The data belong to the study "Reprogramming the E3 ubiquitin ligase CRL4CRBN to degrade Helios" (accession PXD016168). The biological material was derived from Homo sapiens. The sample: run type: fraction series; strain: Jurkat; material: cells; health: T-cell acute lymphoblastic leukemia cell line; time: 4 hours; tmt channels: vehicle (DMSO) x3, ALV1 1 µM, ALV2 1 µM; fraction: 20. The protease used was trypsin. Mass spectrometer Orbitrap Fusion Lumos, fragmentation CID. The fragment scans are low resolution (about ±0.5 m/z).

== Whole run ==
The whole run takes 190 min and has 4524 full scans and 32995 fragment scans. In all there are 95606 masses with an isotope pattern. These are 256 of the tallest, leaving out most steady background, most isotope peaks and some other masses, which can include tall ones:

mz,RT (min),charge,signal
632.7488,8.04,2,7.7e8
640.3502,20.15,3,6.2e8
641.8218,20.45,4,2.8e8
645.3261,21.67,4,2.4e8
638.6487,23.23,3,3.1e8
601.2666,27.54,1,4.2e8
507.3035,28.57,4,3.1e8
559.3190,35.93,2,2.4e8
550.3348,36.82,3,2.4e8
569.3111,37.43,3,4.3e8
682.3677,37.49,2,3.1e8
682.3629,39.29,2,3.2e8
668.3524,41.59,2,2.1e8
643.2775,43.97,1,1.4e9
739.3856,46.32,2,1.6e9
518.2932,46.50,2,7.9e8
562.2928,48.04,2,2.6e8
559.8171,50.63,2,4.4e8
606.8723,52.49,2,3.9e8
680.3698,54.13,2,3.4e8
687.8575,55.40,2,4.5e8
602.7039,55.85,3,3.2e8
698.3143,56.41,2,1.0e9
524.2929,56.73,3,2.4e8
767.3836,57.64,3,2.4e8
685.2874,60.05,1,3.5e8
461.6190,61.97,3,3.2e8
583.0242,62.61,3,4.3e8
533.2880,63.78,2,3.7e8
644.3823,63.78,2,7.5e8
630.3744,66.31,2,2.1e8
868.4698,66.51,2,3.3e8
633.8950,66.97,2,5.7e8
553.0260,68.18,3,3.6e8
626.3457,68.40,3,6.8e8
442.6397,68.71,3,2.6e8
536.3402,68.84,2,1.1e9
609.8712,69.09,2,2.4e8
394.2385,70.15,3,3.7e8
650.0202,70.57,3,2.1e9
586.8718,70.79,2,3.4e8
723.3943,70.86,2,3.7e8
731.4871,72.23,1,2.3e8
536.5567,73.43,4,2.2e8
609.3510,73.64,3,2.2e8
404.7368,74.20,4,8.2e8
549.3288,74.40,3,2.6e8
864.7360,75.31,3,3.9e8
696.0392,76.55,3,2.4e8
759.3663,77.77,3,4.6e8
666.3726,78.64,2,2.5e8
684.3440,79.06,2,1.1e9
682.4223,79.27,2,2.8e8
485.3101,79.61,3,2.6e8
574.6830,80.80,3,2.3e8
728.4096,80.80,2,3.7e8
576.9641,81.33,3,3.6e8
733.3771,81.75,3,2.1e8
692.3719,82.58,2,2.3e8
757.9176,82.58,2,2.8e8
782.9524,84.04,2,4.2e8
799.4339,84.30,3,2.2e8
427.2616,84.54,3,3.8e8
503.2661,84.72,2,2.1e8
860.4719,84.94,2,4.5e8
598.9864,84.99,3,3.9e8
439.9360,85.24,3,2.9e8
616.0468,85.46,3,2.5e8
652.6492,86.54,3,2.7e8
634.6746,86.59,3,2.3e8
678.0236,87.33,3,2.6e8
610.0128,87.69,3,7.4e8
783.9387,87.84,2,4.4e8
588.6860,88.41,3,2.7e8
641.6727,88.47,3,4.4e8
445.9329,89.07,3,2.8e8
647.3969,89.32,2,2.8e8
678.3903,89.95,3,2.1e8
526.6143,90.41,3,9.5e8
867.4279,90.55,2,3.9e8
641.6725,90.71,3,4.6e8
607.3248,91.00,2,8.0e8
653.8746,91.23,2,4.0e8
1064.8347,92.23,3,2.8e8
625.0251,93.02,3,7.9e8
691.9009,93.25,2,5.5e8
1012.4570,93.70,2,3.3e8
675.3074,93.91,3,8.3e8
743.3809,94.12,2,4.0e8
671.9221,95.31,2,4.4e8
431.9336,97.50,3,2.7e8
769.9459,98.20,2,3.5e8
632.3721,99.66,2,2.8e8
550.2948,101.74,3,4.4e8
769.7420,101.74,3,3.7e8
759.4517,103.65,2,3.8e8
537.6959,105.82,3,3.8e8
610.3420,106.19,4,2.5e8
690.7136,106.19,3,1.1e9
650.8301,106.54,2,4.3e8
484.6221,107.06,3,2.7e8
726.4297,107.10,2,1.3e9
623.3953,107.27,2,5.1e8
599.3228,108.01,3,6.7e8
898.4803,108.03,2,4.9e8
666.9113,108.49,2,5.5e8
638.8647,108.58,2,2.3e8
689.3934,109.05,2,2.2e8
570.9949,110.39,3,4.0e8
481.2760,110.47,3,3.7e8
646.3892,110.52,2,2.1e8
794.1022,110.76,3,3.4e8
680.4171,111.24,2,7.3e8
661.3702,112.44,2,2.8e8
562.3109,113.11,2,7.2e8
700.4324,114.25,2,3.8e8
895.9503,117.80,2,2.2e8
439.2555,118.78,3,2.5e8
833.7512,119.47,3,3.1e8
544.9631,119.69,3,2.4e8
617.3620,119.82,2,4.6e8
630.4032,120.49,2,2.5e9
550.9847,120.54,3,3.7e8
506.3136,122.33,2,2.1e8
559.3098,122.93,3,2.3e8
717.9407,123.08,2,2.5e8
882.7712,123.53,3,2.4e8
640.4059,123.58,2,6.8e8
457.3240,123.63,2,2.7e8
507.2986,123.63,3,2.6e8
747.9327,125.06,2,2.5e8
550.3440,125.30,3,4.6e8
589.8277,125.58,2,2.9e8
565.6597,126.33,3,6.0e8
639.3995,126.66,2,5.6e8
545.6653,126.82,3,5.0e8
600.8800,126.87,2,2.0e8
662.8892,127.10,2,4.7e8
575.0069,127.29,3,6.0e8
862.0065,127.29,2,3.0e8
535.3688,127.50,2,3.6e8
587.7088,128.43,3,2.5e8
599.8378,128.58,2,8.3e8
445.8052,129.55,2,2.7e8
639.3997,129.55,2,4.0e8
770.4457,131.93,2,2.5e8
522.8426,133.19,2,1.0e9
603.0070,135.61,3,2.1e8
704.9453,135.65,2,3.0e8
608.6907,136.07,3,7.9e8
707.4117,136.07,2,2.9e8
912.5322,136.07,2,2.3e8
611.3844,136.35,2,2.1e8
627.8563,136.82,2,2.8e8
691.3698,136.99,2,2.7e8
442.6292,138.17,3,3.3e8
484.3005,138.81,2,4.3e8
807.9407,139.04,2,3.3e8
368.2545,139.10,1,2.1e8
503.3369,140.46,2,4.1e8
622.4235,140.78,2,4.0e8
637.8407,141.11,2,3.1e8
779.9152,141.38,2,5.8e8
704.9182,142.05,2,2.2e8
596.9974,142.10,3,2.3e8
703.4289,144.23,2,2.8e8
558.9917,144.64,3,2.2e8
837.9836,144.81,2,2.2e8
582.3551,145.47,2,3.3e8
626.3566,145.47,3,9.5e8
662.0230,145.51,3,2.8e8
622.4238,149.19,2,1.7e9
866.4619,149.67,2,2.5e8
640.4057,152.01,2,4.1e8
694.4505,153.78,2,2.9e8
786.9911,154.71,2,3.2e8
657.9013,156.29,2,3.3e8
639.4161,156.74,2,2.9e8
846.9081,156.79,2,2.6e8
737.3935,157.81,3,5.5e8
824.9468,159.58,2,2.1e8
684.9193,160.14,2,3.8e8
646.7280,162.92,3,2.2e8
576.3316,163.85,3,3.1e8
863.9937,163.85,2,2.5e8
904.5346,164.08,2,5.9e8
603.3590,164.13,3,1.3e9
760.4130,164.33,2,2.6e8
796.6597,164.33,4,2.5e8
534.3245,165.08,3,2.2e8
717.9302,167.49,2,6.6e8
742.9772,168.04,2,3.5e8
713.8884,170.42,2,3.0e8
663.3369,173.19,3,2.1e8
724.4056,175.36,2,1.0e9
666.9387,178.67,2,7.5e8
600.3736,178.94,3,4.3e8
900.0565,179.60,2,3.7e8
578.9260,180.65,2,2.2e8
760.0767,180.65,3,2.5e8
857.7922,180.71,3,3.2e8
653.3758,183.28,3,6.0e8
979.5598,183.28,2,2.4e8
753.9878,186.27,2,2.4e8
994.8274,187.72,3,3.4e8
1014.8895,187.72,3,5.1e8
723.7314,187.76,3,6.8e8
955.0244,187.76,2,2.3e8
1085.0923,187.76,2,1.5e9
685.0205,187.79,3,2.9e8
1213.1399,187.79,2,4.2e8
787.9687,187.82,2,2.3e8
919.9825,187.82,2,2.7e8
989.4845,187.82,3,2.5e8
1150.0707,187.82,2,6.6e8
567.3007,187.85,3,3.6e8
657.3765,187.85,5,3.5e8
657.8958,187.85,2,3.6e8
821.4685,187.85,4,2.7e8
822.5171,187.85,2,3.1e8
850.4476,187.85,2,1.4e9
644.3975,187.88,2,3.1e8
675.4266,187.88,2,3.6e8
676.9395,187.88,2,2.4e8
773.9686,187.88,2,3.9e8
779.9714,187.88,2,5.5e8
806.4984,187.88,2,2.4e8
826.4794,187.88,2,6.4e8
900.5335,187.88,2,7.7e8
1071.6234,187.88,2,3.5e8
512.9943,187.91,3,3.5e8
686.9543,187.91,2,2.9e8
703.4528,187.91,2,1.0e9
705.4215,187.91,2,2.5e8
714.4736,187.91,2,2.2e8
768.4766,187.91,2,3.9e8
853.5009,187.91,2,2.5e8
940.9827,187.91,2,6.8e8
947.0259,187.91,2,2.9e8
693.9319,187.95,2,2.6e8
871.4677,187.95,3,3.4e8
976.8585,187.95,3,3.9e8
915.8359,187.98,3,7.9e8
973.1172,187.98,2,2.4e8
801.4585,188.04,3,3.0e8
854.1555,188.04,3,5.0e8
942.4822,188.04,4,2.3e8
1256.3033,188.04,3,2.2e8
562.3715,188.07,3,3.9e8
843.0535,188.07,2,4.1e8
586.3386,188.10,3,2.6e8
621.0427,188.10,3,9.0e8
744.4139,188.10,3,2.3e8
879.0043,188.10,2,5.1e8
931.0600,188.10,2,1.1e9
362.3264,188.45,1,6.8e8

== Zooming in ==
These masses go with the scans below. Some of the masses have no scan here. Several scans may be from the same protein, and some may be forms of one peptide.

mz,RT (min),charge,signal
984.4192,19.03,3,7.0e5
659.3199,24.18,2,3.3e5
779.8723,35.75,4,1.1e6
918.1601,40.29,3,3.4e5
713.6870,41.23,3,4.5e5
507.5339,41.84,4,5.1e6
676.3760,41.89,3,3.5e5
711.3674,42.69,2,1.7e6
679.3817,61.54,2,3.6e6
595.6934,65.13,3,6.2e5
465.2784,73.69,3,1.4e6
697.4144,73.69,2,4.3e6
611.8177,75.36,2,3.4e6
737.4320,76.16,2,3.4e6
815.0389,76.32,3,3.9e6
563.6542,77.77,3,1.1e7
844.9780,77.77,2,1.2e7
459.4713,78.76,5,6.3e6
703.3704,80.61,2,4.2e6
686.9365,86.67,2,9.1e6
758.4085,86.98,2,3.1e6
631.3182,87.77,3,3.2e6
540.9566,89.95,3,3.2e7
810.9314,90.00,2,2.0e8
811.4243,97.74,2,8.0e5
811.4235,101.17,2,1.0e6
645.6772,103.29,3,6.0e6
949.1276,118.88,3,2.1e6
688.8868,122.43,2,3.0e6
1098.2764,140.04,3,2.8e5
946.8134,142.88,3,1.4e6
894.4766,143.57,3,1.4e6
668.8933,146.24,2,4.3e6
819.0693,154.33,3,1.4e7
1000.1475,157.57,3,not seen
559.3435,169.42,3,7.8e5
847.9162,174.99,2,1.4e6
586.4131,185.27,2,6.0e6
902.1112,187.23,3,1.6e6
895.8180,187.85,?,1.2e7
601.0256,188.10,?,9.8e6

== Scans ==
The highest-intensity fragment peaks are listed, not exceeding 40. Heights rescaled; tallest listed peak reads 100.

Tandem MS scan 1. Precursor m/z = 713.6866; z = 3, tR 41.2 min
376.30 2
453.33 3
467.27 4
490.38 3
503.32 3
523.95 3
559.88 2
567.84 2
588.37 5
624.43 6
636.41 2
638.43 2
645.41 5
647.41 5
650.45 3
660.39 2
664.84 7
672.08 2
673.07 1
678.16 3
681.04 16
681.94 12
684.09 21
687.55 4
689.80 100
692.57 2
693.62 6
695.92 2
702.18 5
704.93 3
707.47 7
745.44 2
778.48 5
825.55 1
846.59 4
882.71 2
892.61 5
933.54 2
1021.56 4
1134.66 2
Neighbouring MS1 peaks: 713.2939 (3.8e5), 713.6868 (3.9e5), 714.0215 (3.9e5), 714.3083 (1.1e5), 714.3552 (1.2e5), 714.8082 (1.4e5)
What each peak is: -
Leading candidate: not identified

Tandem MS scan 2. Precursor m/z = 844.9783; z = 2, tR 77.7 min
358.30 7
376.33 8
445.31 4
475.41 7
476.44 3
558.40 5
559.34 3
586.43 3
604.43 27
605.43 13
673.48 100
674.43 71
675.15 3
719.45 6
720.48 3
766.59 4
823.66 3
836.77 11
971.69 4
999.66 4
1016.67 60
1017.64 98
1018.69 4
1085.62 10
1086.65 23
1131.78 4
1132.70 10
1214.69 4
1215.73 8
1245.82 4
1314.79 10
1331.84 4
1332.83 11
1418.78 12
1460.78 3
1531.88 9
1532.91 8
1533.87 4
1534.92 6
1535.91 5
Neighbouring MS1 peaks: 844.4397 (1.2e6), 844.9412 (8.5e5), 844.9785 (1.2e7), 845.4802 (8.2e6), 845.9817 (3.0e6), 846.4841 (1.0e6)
What each peak is:
376.33 → y1+
475.41 → y2+
604.43 → y3+
719.45 → y4+
1016.67 → y7+
1131.78 → y8+
1331.84 → y10+
445.31 → b2+
558.40 → b3+
673.48 → b4+
1085.62 → b8+
1214.69 → b9+
586.43 → y3-H2O+
999.66 → y7-NH3+
1314.79 → y10-NH3+
605.43 → y3+ 13C
720.48 → y4+ 13C
Leading candidate: (tmt)-QSLDPTVDEVK(tmt) (prob. 99%)
Protein: Regulatory-associated protein of mTOR (RPTOR, Q8N122)

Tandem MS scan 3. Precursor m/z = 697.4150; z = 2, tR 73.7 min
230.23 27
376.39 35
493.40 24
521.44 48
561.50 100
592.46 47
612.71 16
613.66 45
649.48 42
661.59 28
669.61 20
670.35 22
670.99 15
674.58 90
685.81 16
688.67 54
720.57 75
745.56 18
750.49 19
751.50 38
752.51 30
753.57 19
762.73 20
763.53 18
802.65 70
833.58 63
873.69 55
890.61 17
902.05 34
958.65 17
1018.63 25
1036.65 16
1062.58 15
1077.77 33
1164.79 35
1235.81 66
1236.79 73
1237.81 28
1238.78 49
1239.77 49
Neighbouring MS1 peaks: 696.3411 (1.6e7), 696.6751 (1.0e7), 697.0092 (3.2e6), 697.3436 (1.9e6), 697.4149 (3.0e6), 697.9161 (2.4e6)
What each peak is:
376.39 → y1+
561.50 → y3+
674.58 → y4+
745.56 → y5+
802.65 → y6+
873.69 → y7+
1077.77 → y9+
521.44 → b3+
592.46 → b4+
649.48 → b5+
720.57 → b6+
833.58 → b7+
890.61 → b8+
1018.63 → b9+
493.40 → a3+
688.67 → precursor-H2O++
Leading candidate: (tmt)-SGFAGAIGQK(tmt) (prob. 99%)
Protein: Peroxisomal multifunctional enzyme type 2 (HSD17B4, P51659)

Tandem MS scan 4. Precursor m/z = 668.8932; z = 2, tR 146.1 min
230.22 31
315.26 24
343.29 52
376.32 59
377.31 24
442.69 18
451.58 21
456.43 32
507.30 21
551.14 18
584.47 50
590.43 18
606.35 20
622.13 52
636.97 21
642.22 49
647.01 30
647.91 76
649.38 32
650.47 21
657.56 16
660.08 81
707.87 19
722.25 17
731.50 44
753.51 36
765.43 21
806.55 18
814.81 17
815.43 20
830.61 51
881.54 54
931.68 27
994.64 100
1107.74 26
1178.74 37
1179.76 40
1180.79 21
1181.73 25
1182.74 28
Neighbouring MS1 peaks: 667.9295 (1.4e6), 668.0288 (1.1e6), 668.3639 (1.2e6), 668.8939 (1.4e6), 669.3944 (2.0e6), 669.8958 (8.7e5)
What each peak is:
507.30 → y5+
606.35 → y6+
753.51 → y7+
881.54 → y8+
994.64 → y9+
343.29 → b1+
456.43 → b2+
584.47 → b3+
731.50 → b4+
830.61 → b5+
931.68 → b6+
315.26 → a1+
660.08 → precursor-H2O++
Leading candidate: (tmt)-LLQFVTGSSR (prob. 99%)
Protein: E3 ubiquitin-protein ligase SMURF2 (SMURF2, Q9HAU4) (or a close relative)

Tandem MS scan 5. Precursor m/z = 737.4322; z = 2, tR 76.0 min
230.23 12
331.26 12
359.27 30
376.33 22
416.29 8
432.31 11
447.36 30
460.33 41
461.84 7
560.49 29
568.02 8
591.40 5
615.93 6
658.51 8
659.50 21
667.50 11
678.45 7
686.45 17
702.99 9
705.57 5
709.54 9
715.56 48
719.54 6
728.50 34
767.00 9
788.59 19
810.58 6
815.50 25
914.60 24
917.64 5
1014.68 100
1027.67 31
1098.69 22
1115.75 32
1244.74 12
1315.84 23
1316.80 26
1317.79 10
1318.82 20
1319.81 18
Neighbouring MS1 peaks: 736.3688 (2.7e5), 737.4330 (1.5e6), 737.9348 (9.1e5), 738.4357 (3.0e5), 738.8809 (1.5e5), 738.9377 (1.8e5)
What each peak is:
376.33 → y1+
447.36 → y2+
560.49 → y3+
659.50 → y4+
788.59 → y5+
917.64 → y6+
1014.68 → y7+
1115.75 → y8+
359.27 → b1+
460.33 → b2+
686.45 → b4+
815.50 → b5+
914.60 → b6+
1027.67 → b7+
1098.69 → b8+
331.26 → a1+
432.31 → a2+
658.51 → a4+
728.50 → precursor-H2O++
Leading candidate: (tmt)-ETPEEVIAK(tmt) (prob. 99%)
Protein: AP-4 complex subunit epsilon-1 (AP4E1, Q9UPM8)

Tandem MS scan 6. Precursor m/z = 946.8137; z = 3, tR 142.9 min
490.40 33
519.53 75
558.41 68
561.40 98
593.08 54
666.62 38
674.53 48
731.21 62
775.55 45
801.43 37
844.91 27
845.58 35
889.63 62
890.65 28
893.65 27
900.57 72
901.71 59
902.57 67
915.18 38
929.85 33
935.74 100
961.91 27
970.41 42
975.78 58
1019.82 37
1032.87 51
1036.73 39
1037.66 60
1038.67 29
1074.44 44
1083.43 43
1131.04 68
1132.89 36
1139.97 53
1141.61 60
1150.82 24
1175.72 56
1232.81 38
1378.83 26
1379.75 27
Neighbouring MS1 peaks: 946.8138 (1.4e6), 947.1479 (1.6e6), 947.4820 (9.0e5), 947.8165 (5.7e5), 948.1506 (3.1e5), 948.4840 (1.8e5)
What each peak is:
490.40 → y2+
561.40 → y3+
674.53 → y4+
775.55 → y5+
889.63 → y6+
1036.73 → y7+
1150.82 → y8+
1378.83 → y10+
970.41 → y14++
1019.82 → y15++
558.41 → b3+
801.43 → b5+
900.57 → b6+
1037.66 → b7+
519.53 → b7++
593.08 → b8++
666.62 → b9++
731.21 → b10++
844.91 → b12++
975.78 → b14++
1032.87 → b15++
1083.43 → b16++
1139.97 → b17++
961.91 → y14-NH3++
890.65 → y6+ 13C
1038.67 → b7+ 13C
1379.75 → y10+ 13C
Leading candidate: (tmt)-NVN(deam)NEVHFFENNNFNTIANK(tmt) (prob. 45%) / (tmt)-N(deam)VNNEVHFFENNNFNTIANK(tmt) (prob. 35%) / (tmt)-NVNN(deam)EVHFFENNNFNTIANK(tmt) (prob. 20%)
Localization is not certain.
Protein: Eukaryotic translation initiation factor 2A (EIF2A, Q9BY44)

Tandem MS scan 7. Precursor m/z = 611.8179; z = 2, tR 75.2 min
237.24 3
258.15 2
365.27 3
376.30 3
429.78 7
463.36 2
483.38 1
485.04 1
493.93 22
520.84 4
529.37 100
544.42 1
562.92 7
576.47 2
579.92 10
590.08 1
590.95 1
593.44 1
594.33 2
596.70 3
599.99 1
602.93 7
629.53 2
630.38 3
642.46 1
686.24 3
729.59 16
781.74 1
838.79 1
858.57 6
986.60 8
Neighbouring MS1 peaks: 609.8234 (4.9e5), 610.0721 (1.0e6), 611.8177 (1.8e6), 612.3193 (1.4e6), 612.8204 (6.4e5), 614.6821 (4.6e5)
What each peak is:
237.24 → y2+
365.27 → y3+
630.38 → b4+
729.59 → b5+
858.57 → b6+
986.60 → b7+
602.93 → precursor-H2O++
Leading candidate: (tmt)-NATNVEQAF (prob. 99%)
Protein: Ras-related protein Rab-1B (RAB1B, Q9H0U4) (or a close relative)

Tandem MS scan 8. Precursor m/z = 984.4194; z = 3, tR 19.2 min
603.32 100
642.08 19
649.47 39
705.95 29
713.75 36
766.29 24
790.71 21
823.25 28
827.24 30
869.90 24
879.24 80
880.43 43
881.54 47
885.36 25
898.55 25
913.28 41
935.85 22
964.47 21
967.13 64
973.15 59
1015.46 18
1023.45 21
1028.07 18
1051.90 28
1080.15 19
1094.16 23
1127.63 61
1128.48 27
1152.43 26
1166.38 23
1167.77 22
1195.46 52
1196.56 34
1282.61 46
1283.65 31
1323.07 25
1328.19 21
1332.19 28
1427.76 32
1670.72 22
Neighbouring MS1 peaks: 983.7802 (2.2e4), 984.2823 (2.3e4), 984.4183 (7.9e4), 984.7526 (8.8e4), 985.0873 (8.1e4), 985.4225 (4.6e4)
What each peak is: -
Leading candidate: none found

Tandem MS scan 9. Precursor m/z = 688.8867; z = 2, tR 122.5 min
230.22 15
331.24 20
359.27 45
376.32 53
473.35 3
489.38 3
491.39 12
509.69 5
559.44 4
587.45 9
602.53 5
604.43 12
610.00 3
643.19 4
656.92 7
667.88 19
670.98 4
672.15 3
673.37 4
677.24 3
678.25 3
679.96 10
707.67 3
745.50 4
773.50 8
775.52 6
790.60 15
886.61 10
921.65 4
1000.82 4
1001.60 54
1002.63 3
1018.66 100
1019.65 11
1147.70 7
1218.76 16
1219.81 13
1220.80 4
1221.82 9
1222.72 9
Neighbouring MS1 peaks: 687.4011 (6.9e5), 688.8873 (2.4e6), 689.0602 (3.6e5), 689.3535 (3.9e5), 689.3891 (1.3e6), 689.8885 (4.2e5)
What each peak is:
376.32 → y1+
491.39 → y2+
604.43 → y3+
790.60 → y4+
921.65 → y5+
1018.66 → y6+
359.27 → b1+
587.45 → b3+
773.50 → b4+
886.61 → b5+
1001.60 → b6+
473.35 → y2-H2O+
331.24 → a1+
559.44 → a3+
745.50 → a4+
679.96 → precursor-H2O++
1002.63 → b6+ 13C
1019.65 → y6+ 13C
Leading candidate: (tmt)-EPMWLDK(tmt) (prob. 99%)
Protein: Nuclear body protein SP140-like protein (SP140L, Q9H930) (or a close relative)

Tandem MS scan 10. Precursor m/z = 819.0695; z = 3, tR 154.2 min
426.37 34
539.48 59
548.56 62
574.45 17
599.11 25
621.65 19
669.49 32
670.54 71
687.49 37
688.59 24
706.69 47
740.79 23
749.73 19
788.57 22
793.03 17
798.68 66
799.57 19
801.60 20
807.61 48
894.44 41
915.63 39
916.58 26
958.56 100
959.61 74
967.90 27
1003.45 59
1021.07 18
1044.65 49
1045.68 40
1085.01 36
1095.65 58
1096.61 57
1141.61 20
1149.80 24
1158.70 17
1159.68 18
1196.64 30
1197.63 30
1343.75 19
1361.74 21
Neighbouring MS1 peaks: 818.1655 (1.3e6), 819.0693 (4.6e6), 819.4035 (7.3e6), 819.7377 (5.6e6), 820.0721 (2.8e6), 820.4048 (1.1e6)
What each peak is:
669.49 → y5+
958.56 → y7+
1095.65 → y8+
548.56 → y8++
1196.64 → y9+
599.11 → y9++
706.69 → y11++
574.45 → b3+
687.49 → b4+
915.63 → b6+
1044.65 → b7+
1158.70 → b8+
749.73 → b11++
967.90 → b14++
1003.45 → b15++
621.65 → b9-H2O++
1343.75 → b10-NH3+
788.57 → a5+
740.79 → b11-H2O++ or b11-NH3++
916.58 → b6+ 13C
959.61 → y7+ 13C
1045.68 → b7+ 13C
Leading candidate: (tmt)-WGTIEVENTTHC(cam)EFAYLR (prob. 99%)
Protein: Septin-9 (SEPTIN9, Q9UHD8)

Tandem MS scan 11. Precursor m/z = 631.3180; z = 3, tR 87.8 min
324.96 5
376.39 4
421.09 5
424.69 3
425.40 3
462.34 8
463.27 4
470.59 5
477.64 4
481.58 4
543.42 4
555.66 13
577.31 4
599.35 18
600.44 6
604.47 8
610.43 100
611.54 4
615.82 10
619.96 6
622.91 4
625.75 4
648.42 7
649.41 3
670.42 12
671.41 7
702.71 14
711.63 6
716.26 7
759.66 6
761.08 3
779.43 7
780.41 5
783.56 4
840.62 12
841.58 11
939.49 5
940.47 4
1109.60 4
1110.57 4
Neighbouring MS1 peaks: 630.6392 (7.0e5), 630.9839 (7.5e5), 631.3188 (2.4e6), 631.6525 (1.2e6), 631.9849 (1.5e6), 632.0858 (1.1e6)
What each peak is:
462.34 → y4+
599.35 → y5+
670.42 → y6+
783.56 → y7+
840.62 → y8+
622.91 → y11++
577.31 → b3+
648.42 → b4+
779.43 → b5+
939.49 → b6+
1109.60 → b8+
555.66 → b8++
759.66 → b12++
600.44 → y5+ 13C
671.41 → y6+ 13C
780.41 → b5+ 13C
Leading candidate: (tmt)-EM(ox)AAMC(cam)LGLAHSLSR (prob. 99%)
Protein: Nucleolar protein 58 (NOP58, Q9Y2X3)

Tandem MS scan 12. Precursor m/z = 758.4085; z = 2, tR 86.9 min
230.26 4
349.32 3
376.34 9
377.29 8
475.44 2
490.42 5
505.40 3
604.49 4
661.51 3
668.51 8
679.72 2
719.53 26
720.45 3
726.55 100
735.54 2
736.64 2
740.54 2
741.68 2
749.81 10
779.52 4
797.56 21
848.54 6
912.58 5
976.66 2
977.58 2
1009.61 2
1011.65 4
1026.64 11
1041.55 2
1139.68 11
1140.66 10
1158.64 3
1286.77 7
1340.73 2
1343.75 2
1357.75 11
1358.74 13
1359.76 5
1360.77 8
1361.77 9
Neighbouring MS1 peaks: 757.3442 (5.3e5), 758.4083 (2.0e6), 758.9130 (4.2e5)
What each peak is:
376.34 → y1+
505.40 → y2+
668.51 → y3+
797.56 → y4+
912.58 → y5+
1026.64 → y6+
1139.68 → y7+
490.42 → b2+
604.49 → b3+
719.53 → b4+
848.54 → b5+
1011.65 → b6+
1140.66 → b7+
779.52 → y4-H2O+
1009.61 → y6-NH3+
349.32 → a1+
749.81 → precursor-H2O++
720.45 → b4+ 13C
Leading candidate: (tmt)-FINDQ(deam)YEK(tmt) (prob. 99%)
Protein: Septin-9 (SEPTIN9, Q9UHD8)

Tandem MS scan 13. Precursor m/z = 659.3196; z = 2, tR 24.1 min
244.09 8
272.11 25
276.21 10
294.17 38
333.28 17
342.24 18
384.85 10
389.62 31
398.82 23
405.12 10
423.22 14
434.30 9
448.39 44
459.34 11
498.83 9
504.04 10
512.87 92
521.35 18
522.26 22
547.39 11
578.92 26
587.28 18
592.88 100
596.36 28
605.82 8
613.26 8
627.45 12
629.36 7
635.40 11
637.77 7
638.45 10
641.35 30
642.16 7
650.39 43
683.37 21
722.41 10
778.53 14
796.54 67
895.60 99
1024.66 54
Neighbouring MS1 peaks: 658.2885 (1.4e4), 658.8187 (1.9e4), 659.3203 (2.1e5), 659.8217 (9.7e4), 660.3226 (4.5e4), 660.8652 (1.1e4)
What each peak is:
294.17 → y2+
423.22 → y3+
522.26 → y4+
635.40 → y5+
722.41 → y6+
459.34 → b3+
596.36 → b4+
683.37 → b5+
342.24 → b5++
796.54 → b6+
398.82 → b6++
895.60 → b7+
448.39 → b7++
1024.66 → b8+
512.87 → b8++
592.88 → b9++
276.21 → y2-H2O+
405.12 → y3-H2O+
778.53 → b6-H2O+
650.39 → precursor-H2O++
Leading candidate: (tmt)-ASAHSIVEC(cam)D (prob. 99%)
Protein: Kinesin-like protein KIF11 (KIF11, P52732)

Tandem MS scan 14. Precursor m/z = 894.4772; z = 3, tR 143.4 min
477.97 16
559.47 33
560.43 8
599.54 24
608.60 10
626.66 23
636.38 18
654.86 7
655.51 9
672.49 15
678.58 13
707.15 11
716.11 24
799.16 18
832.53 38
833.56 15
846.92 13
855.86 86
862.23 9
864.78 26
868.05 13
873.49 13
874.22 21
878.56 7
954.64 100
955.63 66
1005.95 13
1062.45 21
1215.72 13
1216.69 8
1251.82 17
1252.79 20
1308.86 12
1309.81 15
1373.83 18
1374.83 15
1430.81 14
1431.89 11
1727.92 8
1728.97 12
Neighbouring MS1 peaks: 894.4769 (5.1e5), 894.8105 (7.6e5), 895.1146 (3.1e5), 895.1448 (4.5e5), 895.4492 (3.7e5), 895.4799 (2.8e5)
What each peak is:
559.47 → y5+
672.49 → y6+
954.64 → y10+
477.97 → y10++
1251.82 → y13+
626.66 → y13++
1308.86 → y14+
654.86 → y14++
636.38 → b4+
832.53 → b6+
1215.72 → b11+
608.60 → b11++
1373.83 → b13+
1430.81 → b14+
716.11 → b14++
1727.92 → b17+
864.78 → b17++
1005.95 → b21++
1062.45 → b22++
678.58 → b13-H2O++
707.15 → b14-H2O++
799.16 → b16-H2O++
855.86 → b17-H2O++
560.43 → y5+ 13C
833.56 → b6+ 13C
955.63 → y10+ 13C
1216.69 → b11+ 13C
1374.83 → b13+ 13C
1431.89 → b14+ 13C
Leading candidate: (tmt)-MTSSPVGPGTASAGPSLPGGALPTSVR (prob. 90%)
Protein: Nuclear receptor coactivator 6 (NCOA6, Q14686)

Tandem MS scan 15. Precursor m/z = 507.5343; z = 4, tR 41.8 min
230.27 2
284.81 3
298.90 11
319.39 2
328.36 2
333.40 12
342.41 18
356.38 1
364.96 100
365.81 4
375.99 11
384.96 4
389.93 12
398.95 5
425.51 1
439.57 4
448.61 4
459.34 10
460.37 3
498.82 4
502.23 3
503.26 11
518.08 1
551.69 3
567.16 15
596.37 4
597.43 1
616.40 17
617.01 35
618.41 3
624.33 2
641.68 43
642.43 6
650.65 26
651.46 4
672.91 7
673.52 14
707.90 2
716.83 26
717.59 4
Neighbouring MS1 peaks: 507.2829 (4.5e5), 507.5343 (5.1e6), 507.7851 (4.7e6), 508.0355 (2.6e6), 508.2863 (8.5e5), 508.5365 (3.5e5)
Relative to scan 13, this peptide measures about 709.48 Da heavier. Shared peaks include that scan's b3+, b4+, b5++ and b6++.
What each peak is:
364.96 → y4++
567.16 → y7++
616.40 → y8++
672.91 → y9++
716.83 → y10++
459.34 → b3+
596.37 → b4+
298.90 → b4++
342.41 → b5++
398.95 → b6++
650.65 → b10++
641.68 → b10-H2O++
503.26 → precursor-H2O++++
460.37 → b3+ 13C
597.43 → b4+ 13C
Leading candidate: (tmt)-ASAHSIVEC(cam)DPVRK(tmt) (prob. 99%)
Protein: Kinesin-like protein KIF11 (KIF11, P52732)

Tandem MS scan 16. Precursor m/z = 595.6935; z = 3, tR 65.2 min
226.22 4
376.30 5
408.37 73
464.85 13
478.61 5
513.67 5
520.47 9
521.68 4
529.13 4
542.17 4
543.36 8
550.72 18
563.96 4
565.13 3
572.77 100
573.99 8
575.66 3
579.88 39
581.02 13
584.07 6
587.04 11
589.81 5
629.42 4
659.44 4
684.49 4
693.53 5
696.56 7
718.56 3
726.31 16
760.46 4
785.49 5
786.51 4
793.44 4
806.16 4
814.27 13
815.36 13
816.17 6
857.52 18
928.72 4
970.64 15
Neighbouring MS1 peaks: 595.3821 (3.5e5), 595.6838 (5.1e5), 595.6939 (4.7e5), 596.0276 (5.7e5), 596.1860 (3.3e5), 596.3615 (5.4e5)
What each peak is:
659.44 → y6+
760.46 → y7+
857.52 → y8+
970.64 → y9+
543.36 → y10++
408.37 → b3++
928.72 → b4+
464.85 → b4++
563.96 → b6++
693.53 → b9++
806.16 → b11++
589.81 → precursor-H2O+++
Leading candidate: (tmt)-K(tmt)LDIPTGTTPQR (prob. 99%)
Protein: Kinesin-like protein KIF11 (KIF11, P52732)

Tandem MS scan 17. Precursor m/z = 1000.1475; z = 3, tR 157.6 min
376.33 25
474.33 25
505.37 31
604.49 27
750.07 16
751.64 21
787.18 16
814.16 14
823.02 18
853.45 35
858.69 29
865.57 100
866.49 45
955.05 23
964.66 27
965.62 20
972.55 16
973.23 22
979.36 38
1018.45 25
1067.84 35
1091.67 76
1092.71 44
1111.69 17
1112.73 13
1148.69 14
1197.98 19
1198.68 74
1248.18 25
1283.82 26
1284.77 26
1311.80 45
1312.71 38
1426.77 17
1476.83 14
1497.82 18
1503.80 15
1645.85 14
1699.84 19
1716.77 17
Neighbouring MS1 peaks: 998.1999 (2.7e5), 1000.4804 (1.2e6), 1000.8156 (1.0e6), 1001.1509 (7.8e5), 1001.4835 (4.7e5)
What each peak is:
376.33 → y1+
505.37 → y2+
604.49 → y3+
865.57 → y5+
964.66 → y6+
1111.69 → y7+
1283.82 → y9+
787.18 → y12++
474.33 → b2+
1091.67 → b8+
1148.69 → b9+
1311.80 → b10+
1426.77 → b11+
1497.82 → b12+
823.02 → b13++
858.69 → b14++
1067.84 → b18++
1197.98 → b20++
814.16 → b13-H2O++
751.64 → y11++ or y4+
866.49 → y5+ 13C
965.62 → y6+ 13C
1092.71 → b8+ 13C
1112.73 → y7+ 13C
1284.77 → y9+ 13C
1312.71 → b10+ 13C
Leading candidate: (tmt)-IMQSSSEVGYDAM(ox)AGDFVNM(ox)VEK(tmt) (prob. 98%)
Protein: 60 kDa heat shock protein, mitochondrial (HSPD1, P10809)

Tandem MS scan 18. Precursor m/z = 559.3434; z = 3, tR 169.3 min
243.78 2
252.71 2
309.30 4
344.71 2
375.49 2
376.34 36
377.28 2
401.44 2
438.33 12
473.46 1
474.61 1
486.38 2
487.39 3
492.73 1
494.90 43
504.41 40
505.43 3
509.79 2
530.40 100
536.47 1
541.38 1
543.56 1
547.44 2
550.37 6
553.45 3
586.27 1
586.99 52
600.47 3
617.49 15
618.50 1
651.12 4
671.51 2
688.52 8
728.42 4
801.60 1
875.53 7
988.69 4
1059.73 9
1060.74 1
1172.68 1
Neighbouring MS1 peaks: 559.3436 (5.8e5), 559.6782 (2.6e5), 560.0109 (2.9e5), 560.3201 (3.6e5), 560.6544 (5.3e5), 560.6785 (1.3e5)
What each peak is:
376.34 → y1+
504.41 → y2+
617.49 → y3+
309.30 → y3++
688.52 → y4+
344.71 → y4++
801.60 → y5+
728.42 → b5+
875.53 → b6+
438.33 → b6++
988.69 → b7+
494.90 → b7++
530.40 → b8++
586.99 → b9++
651.12 → b10++
487.39 → y2-NH3+
671.51 → y4-NH3+
1059.73 → b8+ or y7-NH3+
553.45 → precursor-H2O+++
377.28 → y1+ 13C
505.43 → y2+ 13C
618.50 → y3+ 13C
Leading candidate: (tmt)-GIEAQFLALQK(tmt) (prob. 99%)
Protein: E3 ubiquitin-protein ligase SMURF2 (SMURF2, Q9HAU4) (or a close relative)

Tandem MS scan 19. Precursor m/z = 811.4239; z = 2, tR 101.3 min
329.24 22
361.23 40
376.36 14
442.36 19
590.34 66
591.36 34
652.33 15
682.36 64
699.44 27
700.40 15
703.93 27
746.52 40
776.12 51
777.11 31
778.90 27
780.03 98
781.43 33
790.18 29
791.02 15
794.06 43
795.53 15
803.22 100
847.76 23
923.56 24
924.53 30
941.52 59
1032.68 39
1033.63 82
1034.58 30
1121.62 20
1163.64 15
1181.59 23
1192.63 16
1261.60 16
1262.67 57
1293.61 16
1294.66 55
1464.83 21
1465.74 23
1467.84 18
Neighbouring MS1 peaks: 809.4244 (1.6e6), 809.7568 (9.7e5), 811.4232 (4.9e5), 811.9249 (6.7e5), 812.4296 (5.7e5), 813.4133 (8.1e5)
What each peak is:
361.23 → y3+
590.34 → y5+
776.12 → y7+
923.56 → y8+
1293.61 → y11+
329.24 → b1+
442.36 → b2+
699.44 → b4+
1032.68 → b7+
1261.60 → b9+
1163.64 → y10-NH3+
682.36 → b4-NH3+
591.36 → y5+ 13C
700.40 → b4+ 13C
777.11 → y7+ 13C
Leading candidate: (tmt)-VLQQ(deam)FADNDVSR (prob. 50%) / (tmt)-VLQ(deam)QFADNDVSR (prob. 45%)
Localization is not certain.
Protein: Peroxisomal multifunctional enzyme type 2 (HSD17B4, P51659)

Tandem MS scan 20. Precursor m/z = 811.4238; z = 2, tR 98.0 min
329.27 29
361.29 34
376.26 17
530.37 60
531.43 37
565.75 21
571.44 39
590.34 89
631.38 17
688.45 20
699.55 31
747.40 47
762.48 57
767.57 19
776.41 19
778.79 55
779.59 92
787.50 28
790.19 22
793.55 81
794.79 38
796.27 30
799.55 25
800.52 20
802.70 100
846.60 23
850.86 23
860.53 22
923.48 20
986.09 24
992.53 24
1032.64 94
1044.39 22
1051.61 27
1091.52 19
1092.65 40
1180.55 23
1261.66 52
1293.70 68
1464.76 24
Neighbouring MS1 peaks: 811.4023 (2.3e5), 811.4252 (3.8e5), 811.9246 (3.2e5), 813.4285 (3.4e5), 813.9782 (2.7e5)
What each peak is:
361.29 → y3+
590.34 → y5+
776.41 → y7+
923.48 → y8+
1051.61 → y9+
1180.55 → y10+
1293.70 → y11+
329.27 → b1+
571.44 → b3+
699.55 → b4+
846.60 → b5+
1032.64 → b7+
1261.66 → b9+
688.45 → y6-NH3+
802.70 → precursor-H2O++
Leading candidate: (tmt)-VLQ(deam)QFADNDVSR (prob. 98%)
Protein: Peroxisomal multifunctional enzyme type 2 (HSD17B4, P51659)

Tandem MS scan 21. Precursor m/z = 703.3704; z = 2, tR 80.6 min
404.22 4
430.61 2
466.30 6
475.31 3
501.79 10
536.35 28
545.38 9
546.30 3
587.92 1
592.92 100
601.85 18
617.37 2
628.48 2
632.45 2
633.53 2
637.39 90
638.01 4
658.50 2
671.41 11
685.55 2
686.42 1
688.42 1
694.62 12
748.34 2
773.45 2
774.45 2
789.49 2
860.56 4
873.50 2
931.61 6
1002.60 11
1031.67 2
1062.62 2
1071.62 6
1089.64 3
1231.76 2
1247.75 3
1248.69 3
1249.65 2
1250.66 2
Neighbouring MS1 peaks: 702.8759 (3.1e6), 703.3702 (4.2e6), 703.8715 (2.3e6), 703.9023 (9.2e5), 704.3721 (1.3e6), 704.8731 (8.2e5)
What each peak is:
404.22 → y4+
475.31 → y5+
617.37 → y7+
789.49 → b5+
860.56 → b6+
931.61 → b7+
1002.60 → b8+
694.62 → precursor-H2O++
Leading candidate: (tmt)-SQNVMAAASIAN (prob. 90%)
Protein: T-complex protein 1 subunit alpha (TCP1, P17987)

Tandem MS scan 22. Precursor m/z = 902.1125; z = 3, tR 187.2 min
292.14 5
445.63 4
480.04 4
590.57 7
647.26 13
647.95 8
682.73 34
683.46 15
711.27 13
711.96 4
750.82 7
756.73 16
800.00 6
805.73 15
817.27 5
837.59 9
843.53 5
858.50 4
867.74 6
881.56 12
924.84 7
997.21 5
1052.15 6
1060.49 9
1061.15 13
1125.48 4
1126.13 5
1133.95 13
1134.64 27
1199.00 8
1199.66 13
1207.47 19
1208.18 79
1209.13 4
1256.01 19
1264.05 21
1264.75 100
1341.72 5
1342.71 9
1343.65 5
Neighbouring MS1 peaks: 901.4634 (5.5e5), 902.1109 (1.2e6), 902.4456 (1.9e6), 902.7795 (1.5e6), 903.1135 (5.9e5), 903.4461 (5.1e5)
What each peak is:
292.14 → y2+
1341.72 → y12+
647.26 → b11++
682.73 → b12++
711.27 → b13++
1060.49 → b20++
1133.95 → b21++
1207.47 → b22++
1264.05 → b23++
1264.75 → a11+
Leading candidate: (tmt)-HVGPGVLSMANAGPNTNGSQFFIC(cam) (prob. 70%) / something unlisted (prob. 30%)
Protein: Peptidyl-prolyl cis-trans isomerase F, mitochondrial (PPIF, P30405), if the peptide is right

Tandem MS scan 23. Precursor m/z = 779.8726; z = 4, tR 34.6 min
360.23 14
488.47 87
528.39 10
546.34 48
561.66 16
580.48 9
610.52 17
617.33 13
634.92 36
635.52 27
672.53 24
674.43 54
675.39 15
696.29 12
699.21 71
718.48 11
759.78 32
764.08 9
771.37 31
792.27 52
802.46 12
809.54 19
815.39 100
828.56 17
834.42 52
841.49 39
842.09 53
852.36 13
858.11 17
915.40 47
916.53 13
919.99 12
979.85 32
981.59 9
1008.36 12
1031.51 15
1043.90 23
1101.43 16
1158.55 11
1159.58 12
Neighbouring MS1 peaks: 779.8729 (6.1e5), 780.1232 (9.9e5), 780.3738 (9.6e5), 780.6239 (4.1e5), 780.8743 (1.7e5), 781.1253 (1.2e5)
What each peak is: -
Leading candidate: unidentified

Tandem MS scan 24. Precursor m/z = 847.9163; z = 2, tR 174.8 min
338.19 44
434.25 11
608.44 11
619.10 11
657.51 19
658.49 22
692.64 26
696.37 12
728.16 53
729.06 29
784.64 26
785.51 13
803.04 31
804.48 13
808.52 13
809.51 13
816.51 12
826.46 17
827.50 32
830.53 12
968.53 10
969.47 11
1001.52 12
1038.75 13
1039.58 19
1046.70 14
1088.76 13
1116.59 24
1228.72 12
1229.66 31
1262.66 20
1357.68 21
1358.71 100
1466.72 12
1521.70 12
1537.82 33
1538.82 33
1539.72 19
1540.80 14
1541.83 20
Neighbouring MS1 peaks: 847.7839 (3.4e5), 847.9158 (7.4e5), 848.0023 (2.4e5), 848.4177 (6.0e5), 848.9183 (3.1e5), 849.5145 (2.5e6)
What each peak is:
338.19 → y2+
434.25 → b2+
808.52 → b5+
968.53 → b6+
1228.72 → b8+
1357.68 → b9+
Leading candidate: (tmt)-GFC(cam)TLC(cam)FIEYR (prob. 90%)
Protein: Tumor necrosis factor alpha-induced protein 3 (TNFAIP3, P21580)

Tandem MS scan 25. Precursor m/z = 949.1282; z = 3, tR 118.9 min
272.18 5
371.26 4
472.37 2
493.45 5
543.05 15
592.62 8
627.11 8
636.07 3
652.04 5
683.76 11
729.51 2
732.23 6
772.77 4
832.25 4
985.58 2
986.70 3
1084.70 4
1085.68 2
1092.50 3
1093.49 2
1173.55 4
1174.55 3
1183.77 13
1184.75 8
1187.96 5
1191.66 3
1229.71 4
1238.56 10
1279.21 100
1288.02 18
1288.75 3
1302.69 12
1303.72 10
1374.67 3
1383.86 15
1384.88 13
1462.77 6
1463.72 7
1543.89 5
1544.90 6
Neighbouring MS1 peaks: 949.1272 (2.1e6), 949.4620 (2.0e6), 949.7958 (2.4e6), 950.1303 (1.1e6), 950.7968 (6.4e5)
What each peak is:
272.18 → y2+
371.26 → y3+
472.37 → y4+
1302.69 → y11+
652.04 → y11++
1462.77 → y12+
832.25 → y14++
729.51 → b4+
985.58 → b6+
493.45 → b6++
1084.70 → b7+
543.05 → b7++
1183.77 → b8+
592.62 → b8++
1383.86 → b10+
1543.89 → b11+
772.77 → b11++
1238.56 → b19++
1288.02 → b20++
1085.68 → b7+ 13C
1184.75 → b8+ 13C
1303.72 → y11+ 13C
1384.88 → b10+ 13C
1463.72 → y12+ 13C
1544.90 → b11+ 13C
Leading candidate: (tmt)-DQQQQQVVSLC(cam)PDDTEC(cam)LTVPR (prob. 90%)
Protein: E3 ubiquitin-protein ligase SMURF2 (SMURF2, Q9HAU4)

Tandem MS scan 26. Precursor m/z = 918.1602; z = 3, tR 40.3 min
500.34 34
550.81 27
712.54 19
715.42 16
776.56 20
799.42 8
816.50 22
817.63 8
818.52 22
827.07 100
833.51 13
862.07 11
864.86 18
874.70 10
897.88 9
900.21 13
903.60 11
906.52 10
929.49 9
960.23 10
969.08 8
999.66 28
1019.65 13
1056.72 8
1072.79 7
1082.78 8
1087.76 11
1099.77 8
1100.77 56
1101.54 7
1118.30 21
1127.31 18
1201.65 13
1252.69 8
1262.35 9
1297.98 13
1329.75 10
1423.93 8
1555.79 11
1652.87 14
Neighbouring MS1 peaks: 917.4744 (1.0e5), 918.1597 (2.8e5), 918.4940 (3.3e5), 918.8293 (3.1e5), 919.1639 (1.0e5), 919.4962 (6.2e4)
What each peak is:
500.34 → y4+
715.42 → y6+
816.50 → y7+
929.49 → y8+
1087.76 → y10+
1201.65 → y11+
1329.75 → y12+
1555.79 → y14+
1652.87 → y15+
827.07 → y15++
999.66 → b5+
1100.77 → b6+
550.81 → b6++
1423.93 → b9+
712.54 → b9++
776.56 → b10++
833.51 → b11++
862.07 → b12++
969.08 → b14++
1019.65 → b15++
1127.31 → b17++
799.42 → y7-NH3+
1082.78 → b6-H2O+
903.60 → b13-H2O++
960.23 → b14-H2O++
1118.30 → b17-H2O++
1072.79 → a6+
817.63 → y7+ 13C
Leading candidate: (tmt)-SK(tmt)PVETPPEQNGTLTSQPNNR (prob. 99%)
Protein: Synaptosomal-associated protein 29 (SNAP29, O95721)

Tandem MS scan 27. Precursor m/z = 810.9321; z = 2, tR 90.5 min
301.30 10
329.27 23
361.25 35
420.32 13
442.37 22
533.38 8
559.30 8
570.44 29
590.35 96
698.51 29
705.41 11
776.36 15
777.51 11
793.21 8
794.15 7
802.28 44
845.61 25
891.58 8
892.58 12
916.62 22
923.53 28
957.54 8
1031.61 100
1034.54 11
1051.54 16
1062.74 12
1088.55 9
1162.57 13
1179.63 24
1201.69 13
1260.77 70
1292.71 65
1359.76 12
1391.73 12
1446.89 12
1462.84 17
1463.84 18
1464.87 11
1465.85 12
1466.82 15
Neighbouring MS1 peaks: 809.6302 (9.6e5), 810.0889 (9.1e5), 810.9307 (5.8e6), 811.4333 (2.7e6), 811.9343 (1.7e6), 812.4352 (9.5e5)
Compared with scan 20, the neutral mass is about 0.98 Da lighter. Recurring here: scan 20's b1+, y3+, y5+, y7+, y8+ and y9+.
What each peak is:
361.25 → y3+
590.35 → y5+
705.41 → y6+
776.36 → y7+
923.53 → y8+
1051.54 → y9+
1179.63 → y10+
1292.71 → y11+
329.27 → b1+
442.37 → b2+
570.44 → b3+
698.51 → b4+
845.61 → b5+
916.62 → b6+
1031.61 → b7+
1260.77 → b9+
1359.76 → b10+
1446.89 → b11+
1034.54 → y9-NH3+
1162.57 → y10-NH3+
301.30 → a1+
802.28 → precursor-H2O++
Leading candidate: (tmt)-VLQQFADNDVSR (prob. 99%)
Protein: Peroxisomal multifunctional enzyme type 2 (HSD17B4, P51659)

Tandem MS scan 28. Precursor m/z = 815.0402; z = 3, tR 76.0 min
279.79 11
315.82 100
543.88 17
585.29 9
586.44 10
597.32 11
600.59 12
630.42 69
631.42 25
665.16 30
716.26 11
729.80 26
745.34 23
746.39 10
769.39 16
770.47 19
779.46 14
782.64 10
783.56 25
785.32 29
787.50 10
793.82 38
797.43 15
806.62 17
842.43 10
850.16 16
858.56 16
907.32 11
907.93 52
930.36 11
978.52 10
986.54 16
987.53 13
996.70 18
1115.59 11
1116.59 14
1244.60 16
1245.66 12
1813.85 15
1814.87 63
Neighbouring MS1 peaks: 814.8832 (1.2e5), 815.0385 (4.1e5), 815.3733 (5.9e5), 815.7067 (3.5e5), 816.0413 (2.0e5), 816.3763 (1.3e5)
What each peak is:
585.29 → y4+
745.34 → y5+
858.56 → y6+
986.54 → y7+
1115.59 → y8+
1244.60 → y9+
1813.85 → y14+
907.32 → y14++
630.42 → b3+
315.82 → b3++
543.88 → b7++
600.59 → b8++
665.16 → b9++
729.80 → b10++
793.82 → b11++
850.16 → b12++
930.36 → b13++
631.42 → b3+ 13C
746.39 → y5+ 13C
1245.66 → y9+ 13C
Leading candidate: (tmt)-REDPQAC(cam)IEEQLC(cam)YSC(cam)R (prob. 99%)
Protein: Cytoplasmic tRNA 2-thiolation protein 2 (CTU2, Q2VPK5)

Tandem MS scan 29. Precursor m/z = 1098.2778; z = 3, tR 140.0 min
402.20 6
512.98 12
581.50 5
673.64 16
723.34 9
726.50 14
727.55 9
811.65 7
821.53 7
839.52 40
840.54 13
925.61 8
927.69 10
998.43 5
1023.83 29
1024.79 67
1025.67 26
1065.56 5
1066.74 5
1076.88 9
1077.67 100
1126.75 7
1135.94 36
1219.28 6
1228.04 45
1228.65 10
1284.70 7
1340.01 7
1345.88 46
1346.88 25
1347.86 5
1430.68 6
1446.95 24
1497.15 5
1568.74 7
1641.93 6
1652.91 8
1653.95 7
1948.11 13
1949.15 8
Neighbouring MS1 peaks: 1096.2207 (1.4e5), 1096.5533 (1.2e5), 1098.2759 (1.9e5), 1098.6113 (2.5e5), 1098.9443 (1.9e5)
What each peak is:
927.69 → y6+
1024.79 → y7+
512.98 → y7++
1345.88 → y10+
673.64 → y10++
723.34 → y11++
1135.94 → y19++
1228.04 → y21++
1497.15 → y26++
998.43 → y26+++
402.20 → b2+
726.50 → b5+
839.52 → b6+
1652.91 → b14+
1948.11 → b17+
1066.74 → b19++
811.65 → a6+
840.54 → b6+ 13C
1025.67 → y7+ 13C
1346.88 → y10+ 13C
1653.95 → b14+ 13C
1949.15 → b17+ 13C
Leading candidate: (tmt)-ATPVQLPSPPC(cam)TSSPVVPSHPPVQQVK(tmt) (prob. 90%)
Protein: Nuclear receptor coactivator 6 (NCOA6, Q14686)

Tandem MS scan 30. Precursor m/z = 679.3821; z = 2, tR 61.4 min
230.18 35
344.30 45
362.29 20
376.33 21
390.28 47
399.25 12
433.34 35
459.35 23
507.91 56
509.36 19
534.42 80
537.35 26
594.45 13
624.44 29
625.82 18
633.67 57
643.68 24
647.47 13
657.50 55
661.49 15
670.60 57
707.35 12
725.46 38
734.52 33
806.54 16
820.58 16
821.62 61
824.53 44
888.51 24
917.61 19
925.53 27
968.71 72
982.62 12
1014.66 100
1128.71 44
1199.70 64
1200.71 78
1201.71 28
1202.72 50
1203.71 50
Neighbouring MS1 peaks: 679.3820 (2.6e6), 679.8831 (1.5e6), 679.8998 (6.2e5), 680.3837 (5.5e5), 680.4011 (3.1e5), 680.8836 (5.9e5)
What each peak is:
376.33 → y1+
433.34 → y2+
534.42 → y3+
633.67 → y4+
734.52 → y5+
821.62 → y6+
968.71 → y7+
390.28 → b1+
537.35 → b2+
624.44 → b3+
725.46 → b4+
824.53 → b5+
925.53 → b6+
982.62 → b7+
707.35 → b4-H2O+
806.54 → b5-H2O+
362.29 → a1+
509.36 → a2+
670.60 → precursor-H2O++
Leading candidate: (tmt)-C(cam)FSTVTGK(tmt) (prob. 99%)
Protein: WD40 repeat-containing protein SMU1 (SMU1, Q2TAY7)

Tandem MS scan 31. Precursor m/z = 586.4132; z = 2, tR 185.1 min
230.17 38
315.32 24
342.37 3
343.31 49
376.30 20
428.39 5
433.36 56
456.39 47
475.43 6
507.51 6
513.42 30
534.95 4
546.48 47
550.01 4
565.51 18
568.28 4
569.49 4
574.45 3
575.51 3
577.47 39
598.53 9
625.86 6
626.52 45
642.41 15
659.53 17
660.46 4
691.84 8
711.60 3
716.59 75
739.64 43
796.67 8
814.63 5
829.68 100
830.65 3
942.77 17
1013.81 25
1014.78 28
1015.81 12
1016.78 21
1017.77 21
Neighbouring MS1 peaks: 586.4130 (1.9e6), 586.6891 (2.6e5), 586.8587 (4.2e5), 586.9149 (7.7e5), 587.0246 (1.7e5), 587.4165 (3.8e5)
What each peak is:
376.30 → y1+
433.36 → y2+
546.48 → y3+
659.53 → y4+
716.59 → y5+
829.68 → y6+
343.31 → b1+
456.39 → b2+
513.42 → b3+
626.52 → b4+
739.64 → b5+
796.67 → b6+
642.41 → y4-NH3+
315.32 → a1+
428.39 → a2+
598.53 → a4+
711.60 → a5+
577.47 → precursor-H2O++
660.46 → y4+ 13C
830.65 → y6+ 13C
Leading candidate: (tmt)-ILGLLGK(tmt) (prob. 99%)
Protein: AP-4 complex subunit epsilon-1 (AP4E1, Q9UPM8)

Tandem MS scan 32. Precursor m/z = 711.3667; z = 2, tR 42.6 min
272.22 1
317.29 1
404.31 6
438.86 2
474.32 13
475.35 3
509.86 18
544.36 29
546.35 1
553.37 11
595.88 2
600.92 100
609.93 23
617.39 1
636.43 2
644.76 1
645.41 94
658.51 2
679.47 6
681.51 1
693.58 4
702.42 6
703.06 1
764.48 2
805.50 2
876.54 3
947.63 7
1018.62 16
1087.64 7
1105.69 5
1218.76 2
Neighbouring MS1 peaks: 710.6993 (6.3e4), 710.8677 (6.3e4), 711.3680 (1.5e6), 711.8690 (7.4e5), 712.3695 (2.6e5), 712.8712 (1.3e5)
Compared with scan 21, this peptide measures about 15.99 Da heavier. The peaks in common include that scan's y4+ and y5+. Shifted by that mass: that scan's b5+ to 805.50, b6+ to 876.54, b7+ to 947.63, b8+ to 1018.62.
What each peak is:
404.31 → y4+
475.35 → y5+
764.48 → y8+
658.51 → b4+
805.50 → b5+
876.54 → b6+
947.63 → b7+
1018.62 → b8+
1218.76 → b10+
702.42 → precursor-H2O++
Leading candidate: (tmt)-SQNVM(ox)AAASIAN (prob. 90%)
Protein: T-complex protein 1 subunit alpha (TCP1, P17987)

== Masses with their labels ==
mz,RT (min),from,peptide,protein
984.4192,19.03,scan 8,not assigned,-
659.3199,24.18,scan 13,(tmt)-ASAHSIVEC(cam)D,KIF11
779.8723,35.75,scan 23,not assigned,-
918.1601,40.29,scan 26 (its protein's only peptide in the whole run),(tmt)-SK(tmt)PVETPPEQNGTLTSQPNNR,SNAP29 (rests on one peptide)
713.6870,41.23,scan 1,not assigned,-
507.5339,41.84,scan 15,(tmt)-ASAHSIVEC(cam)DPVRK(tmt),KIF11
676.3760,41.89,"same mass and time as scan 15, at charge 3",(tmt)-ASAHSIVEC(cam)DPVRK(tmt),KIF11
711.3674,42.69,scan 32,(tmt)-SQNVM(ox)AAASIAN,TCP1
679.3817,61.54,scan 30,(tmt)-C(cam)FSTVTGK(tmt),SMU1
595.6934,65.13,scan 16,(tmt)-K(tmt)LDIPTGTTPQR,KIF11
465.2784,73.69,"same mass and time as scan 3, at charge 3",(tmt)-SGFAGAIGQK(tmt),HSD17B4
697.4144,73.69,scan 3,(tmt)-SGFAGAIGQK(tmt),HSD17B4
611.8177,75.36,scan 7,(tmt)-NATNVEQAF,RAB1B (or a close relative)
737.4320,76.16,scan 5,(tmt)-ETPEEVIAK(tmt),AP4E1
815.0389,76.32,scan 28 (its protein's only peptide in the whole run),(tmt)-REDPQAC(cam)IEEQLC(cam)YSC(cam)R,CTU2 (rests on one peptide)
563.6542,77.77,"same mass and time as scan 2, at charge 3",(tmt)-QSLDPTVDEVK(tmt),RPTOR
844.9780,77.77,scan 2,(tmt)-QSLDPTVDEVK(tmt),RPTOR
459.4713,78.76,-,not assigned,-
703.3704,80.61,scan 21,(tmt)-SQNVMAAASIAN,TCP1
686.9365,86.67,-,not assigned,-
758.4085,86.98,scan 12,(tmt)-FINDQ(deam)YEK(tmt),SEPTIN9
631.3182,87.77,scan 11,(tmt)-EM(ox)AAMC(cam)LGLAHSLSR,NOP58
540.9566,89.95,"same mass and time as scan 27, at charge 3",(tmt)-VLQQFADNDVSR,HSD17B4
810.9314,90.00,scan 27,(tmt)-VLQQFADNDVSR,HSD17B4
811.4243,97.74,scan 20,(tmt)-VLQ(deam)QFADNDVSR,HSD17B4
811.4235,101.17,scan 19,(tmt)-VLQQ(deam)FADNDVSR (site uncertain),HSD17B4
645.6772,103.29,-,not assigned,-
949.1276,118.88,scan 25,(tmt)-DQQQQQVVSLC(cam)PDDTEC(cam)LTVPR,SMURF2
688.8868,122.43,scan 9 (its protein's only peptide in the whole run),(tmt)-EPMWLDK(tmt),SP140L (or a close relative) (rests on one peptide)
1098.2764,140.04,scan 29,(tmt)-ATPVQLPSPPC(cam)TSSPVVPSHPPVQQVK(tmt),NCOA6
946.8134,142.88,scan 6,(tmt)-NVN(deam)NEVHFFENNNFNTIANK(tmt) (site uncertain),EIF2A
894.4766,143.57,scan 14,(tmt)-MTSSPVGPGTASAGPSLPGGALPTSVR,NCOA6
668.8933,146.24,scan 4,(tmt)-LLQFVTGSSR,SMURF2 (or a close relative)
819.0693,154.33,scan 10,(tmt)-WGTIEVENTTHC(cam)EFAYLR,SEPTIN9
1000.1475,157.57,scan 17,(tmt)-IMQSSSEVGYDAM(ox)AGDFVNM(ox)VEK(tmt),HSPD1
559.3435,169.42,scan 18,(tmt)-GIEAQFLALQK(tmt),SMURF2 (or a close relative)
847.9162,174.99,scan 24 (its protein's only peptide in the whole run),(tmt)-GFC(cam)TLC(cam)FIEYR,TNFAIP3 (rests on one peptide)
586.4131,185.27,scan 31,(tmt)-ILGLLGK(tmt),AP4E1
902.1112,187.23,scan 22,(tmt)-HVGPGVLSMANAGPNTNGSQFFIC(cam) (uncertain),"PPIF, if the peptide is right"
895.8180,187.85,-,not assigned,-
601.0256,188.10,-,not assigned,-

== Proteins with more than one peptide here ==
- Scans 3, 19, 20 and 27: 2 peptides of Peroxisomal multifunctional enzyme type 2 (HSD17B4, P51659). These scans cover residues 322-331 and 544-555 of its 736 residues.
- Scans 4, 18 and 25: 3 peptides of E3 ubiquitin-protein ligase SMURF2 (SMURF2, Q9HAU4). These scans cover residues 346-367, 593-603 and 671-680 of its 748 residues. 2 of the peptides could also come from a close relative.
- Scans 5 and 31: 2 peptides of AP-4 complex subunit epsilon-1 (AP4E1, Q9UPM8). These scans cover residues 280-286 and 528-536 of its 1137 residues.
- Scans 10 and 12: 2 peptides of Septin-9 (SEPTIN9, Q9UHD8). These scans cover residues 382-389 and 520-537 of its 586 residues.
- Scans 13, 15 and 16: 3 peptides of Kinesin-like protein KIF11 (KIF11, P52732). These scans cover residues 35-48 and 918-929 of its 1056 residues.
- Scans 14 and 29: 2 peptides of Nuclear receptor coactivator 6 (NCOA6, Q14686). These scans cover residues 1738-1764 and 1889-1915 of its 2063 residues.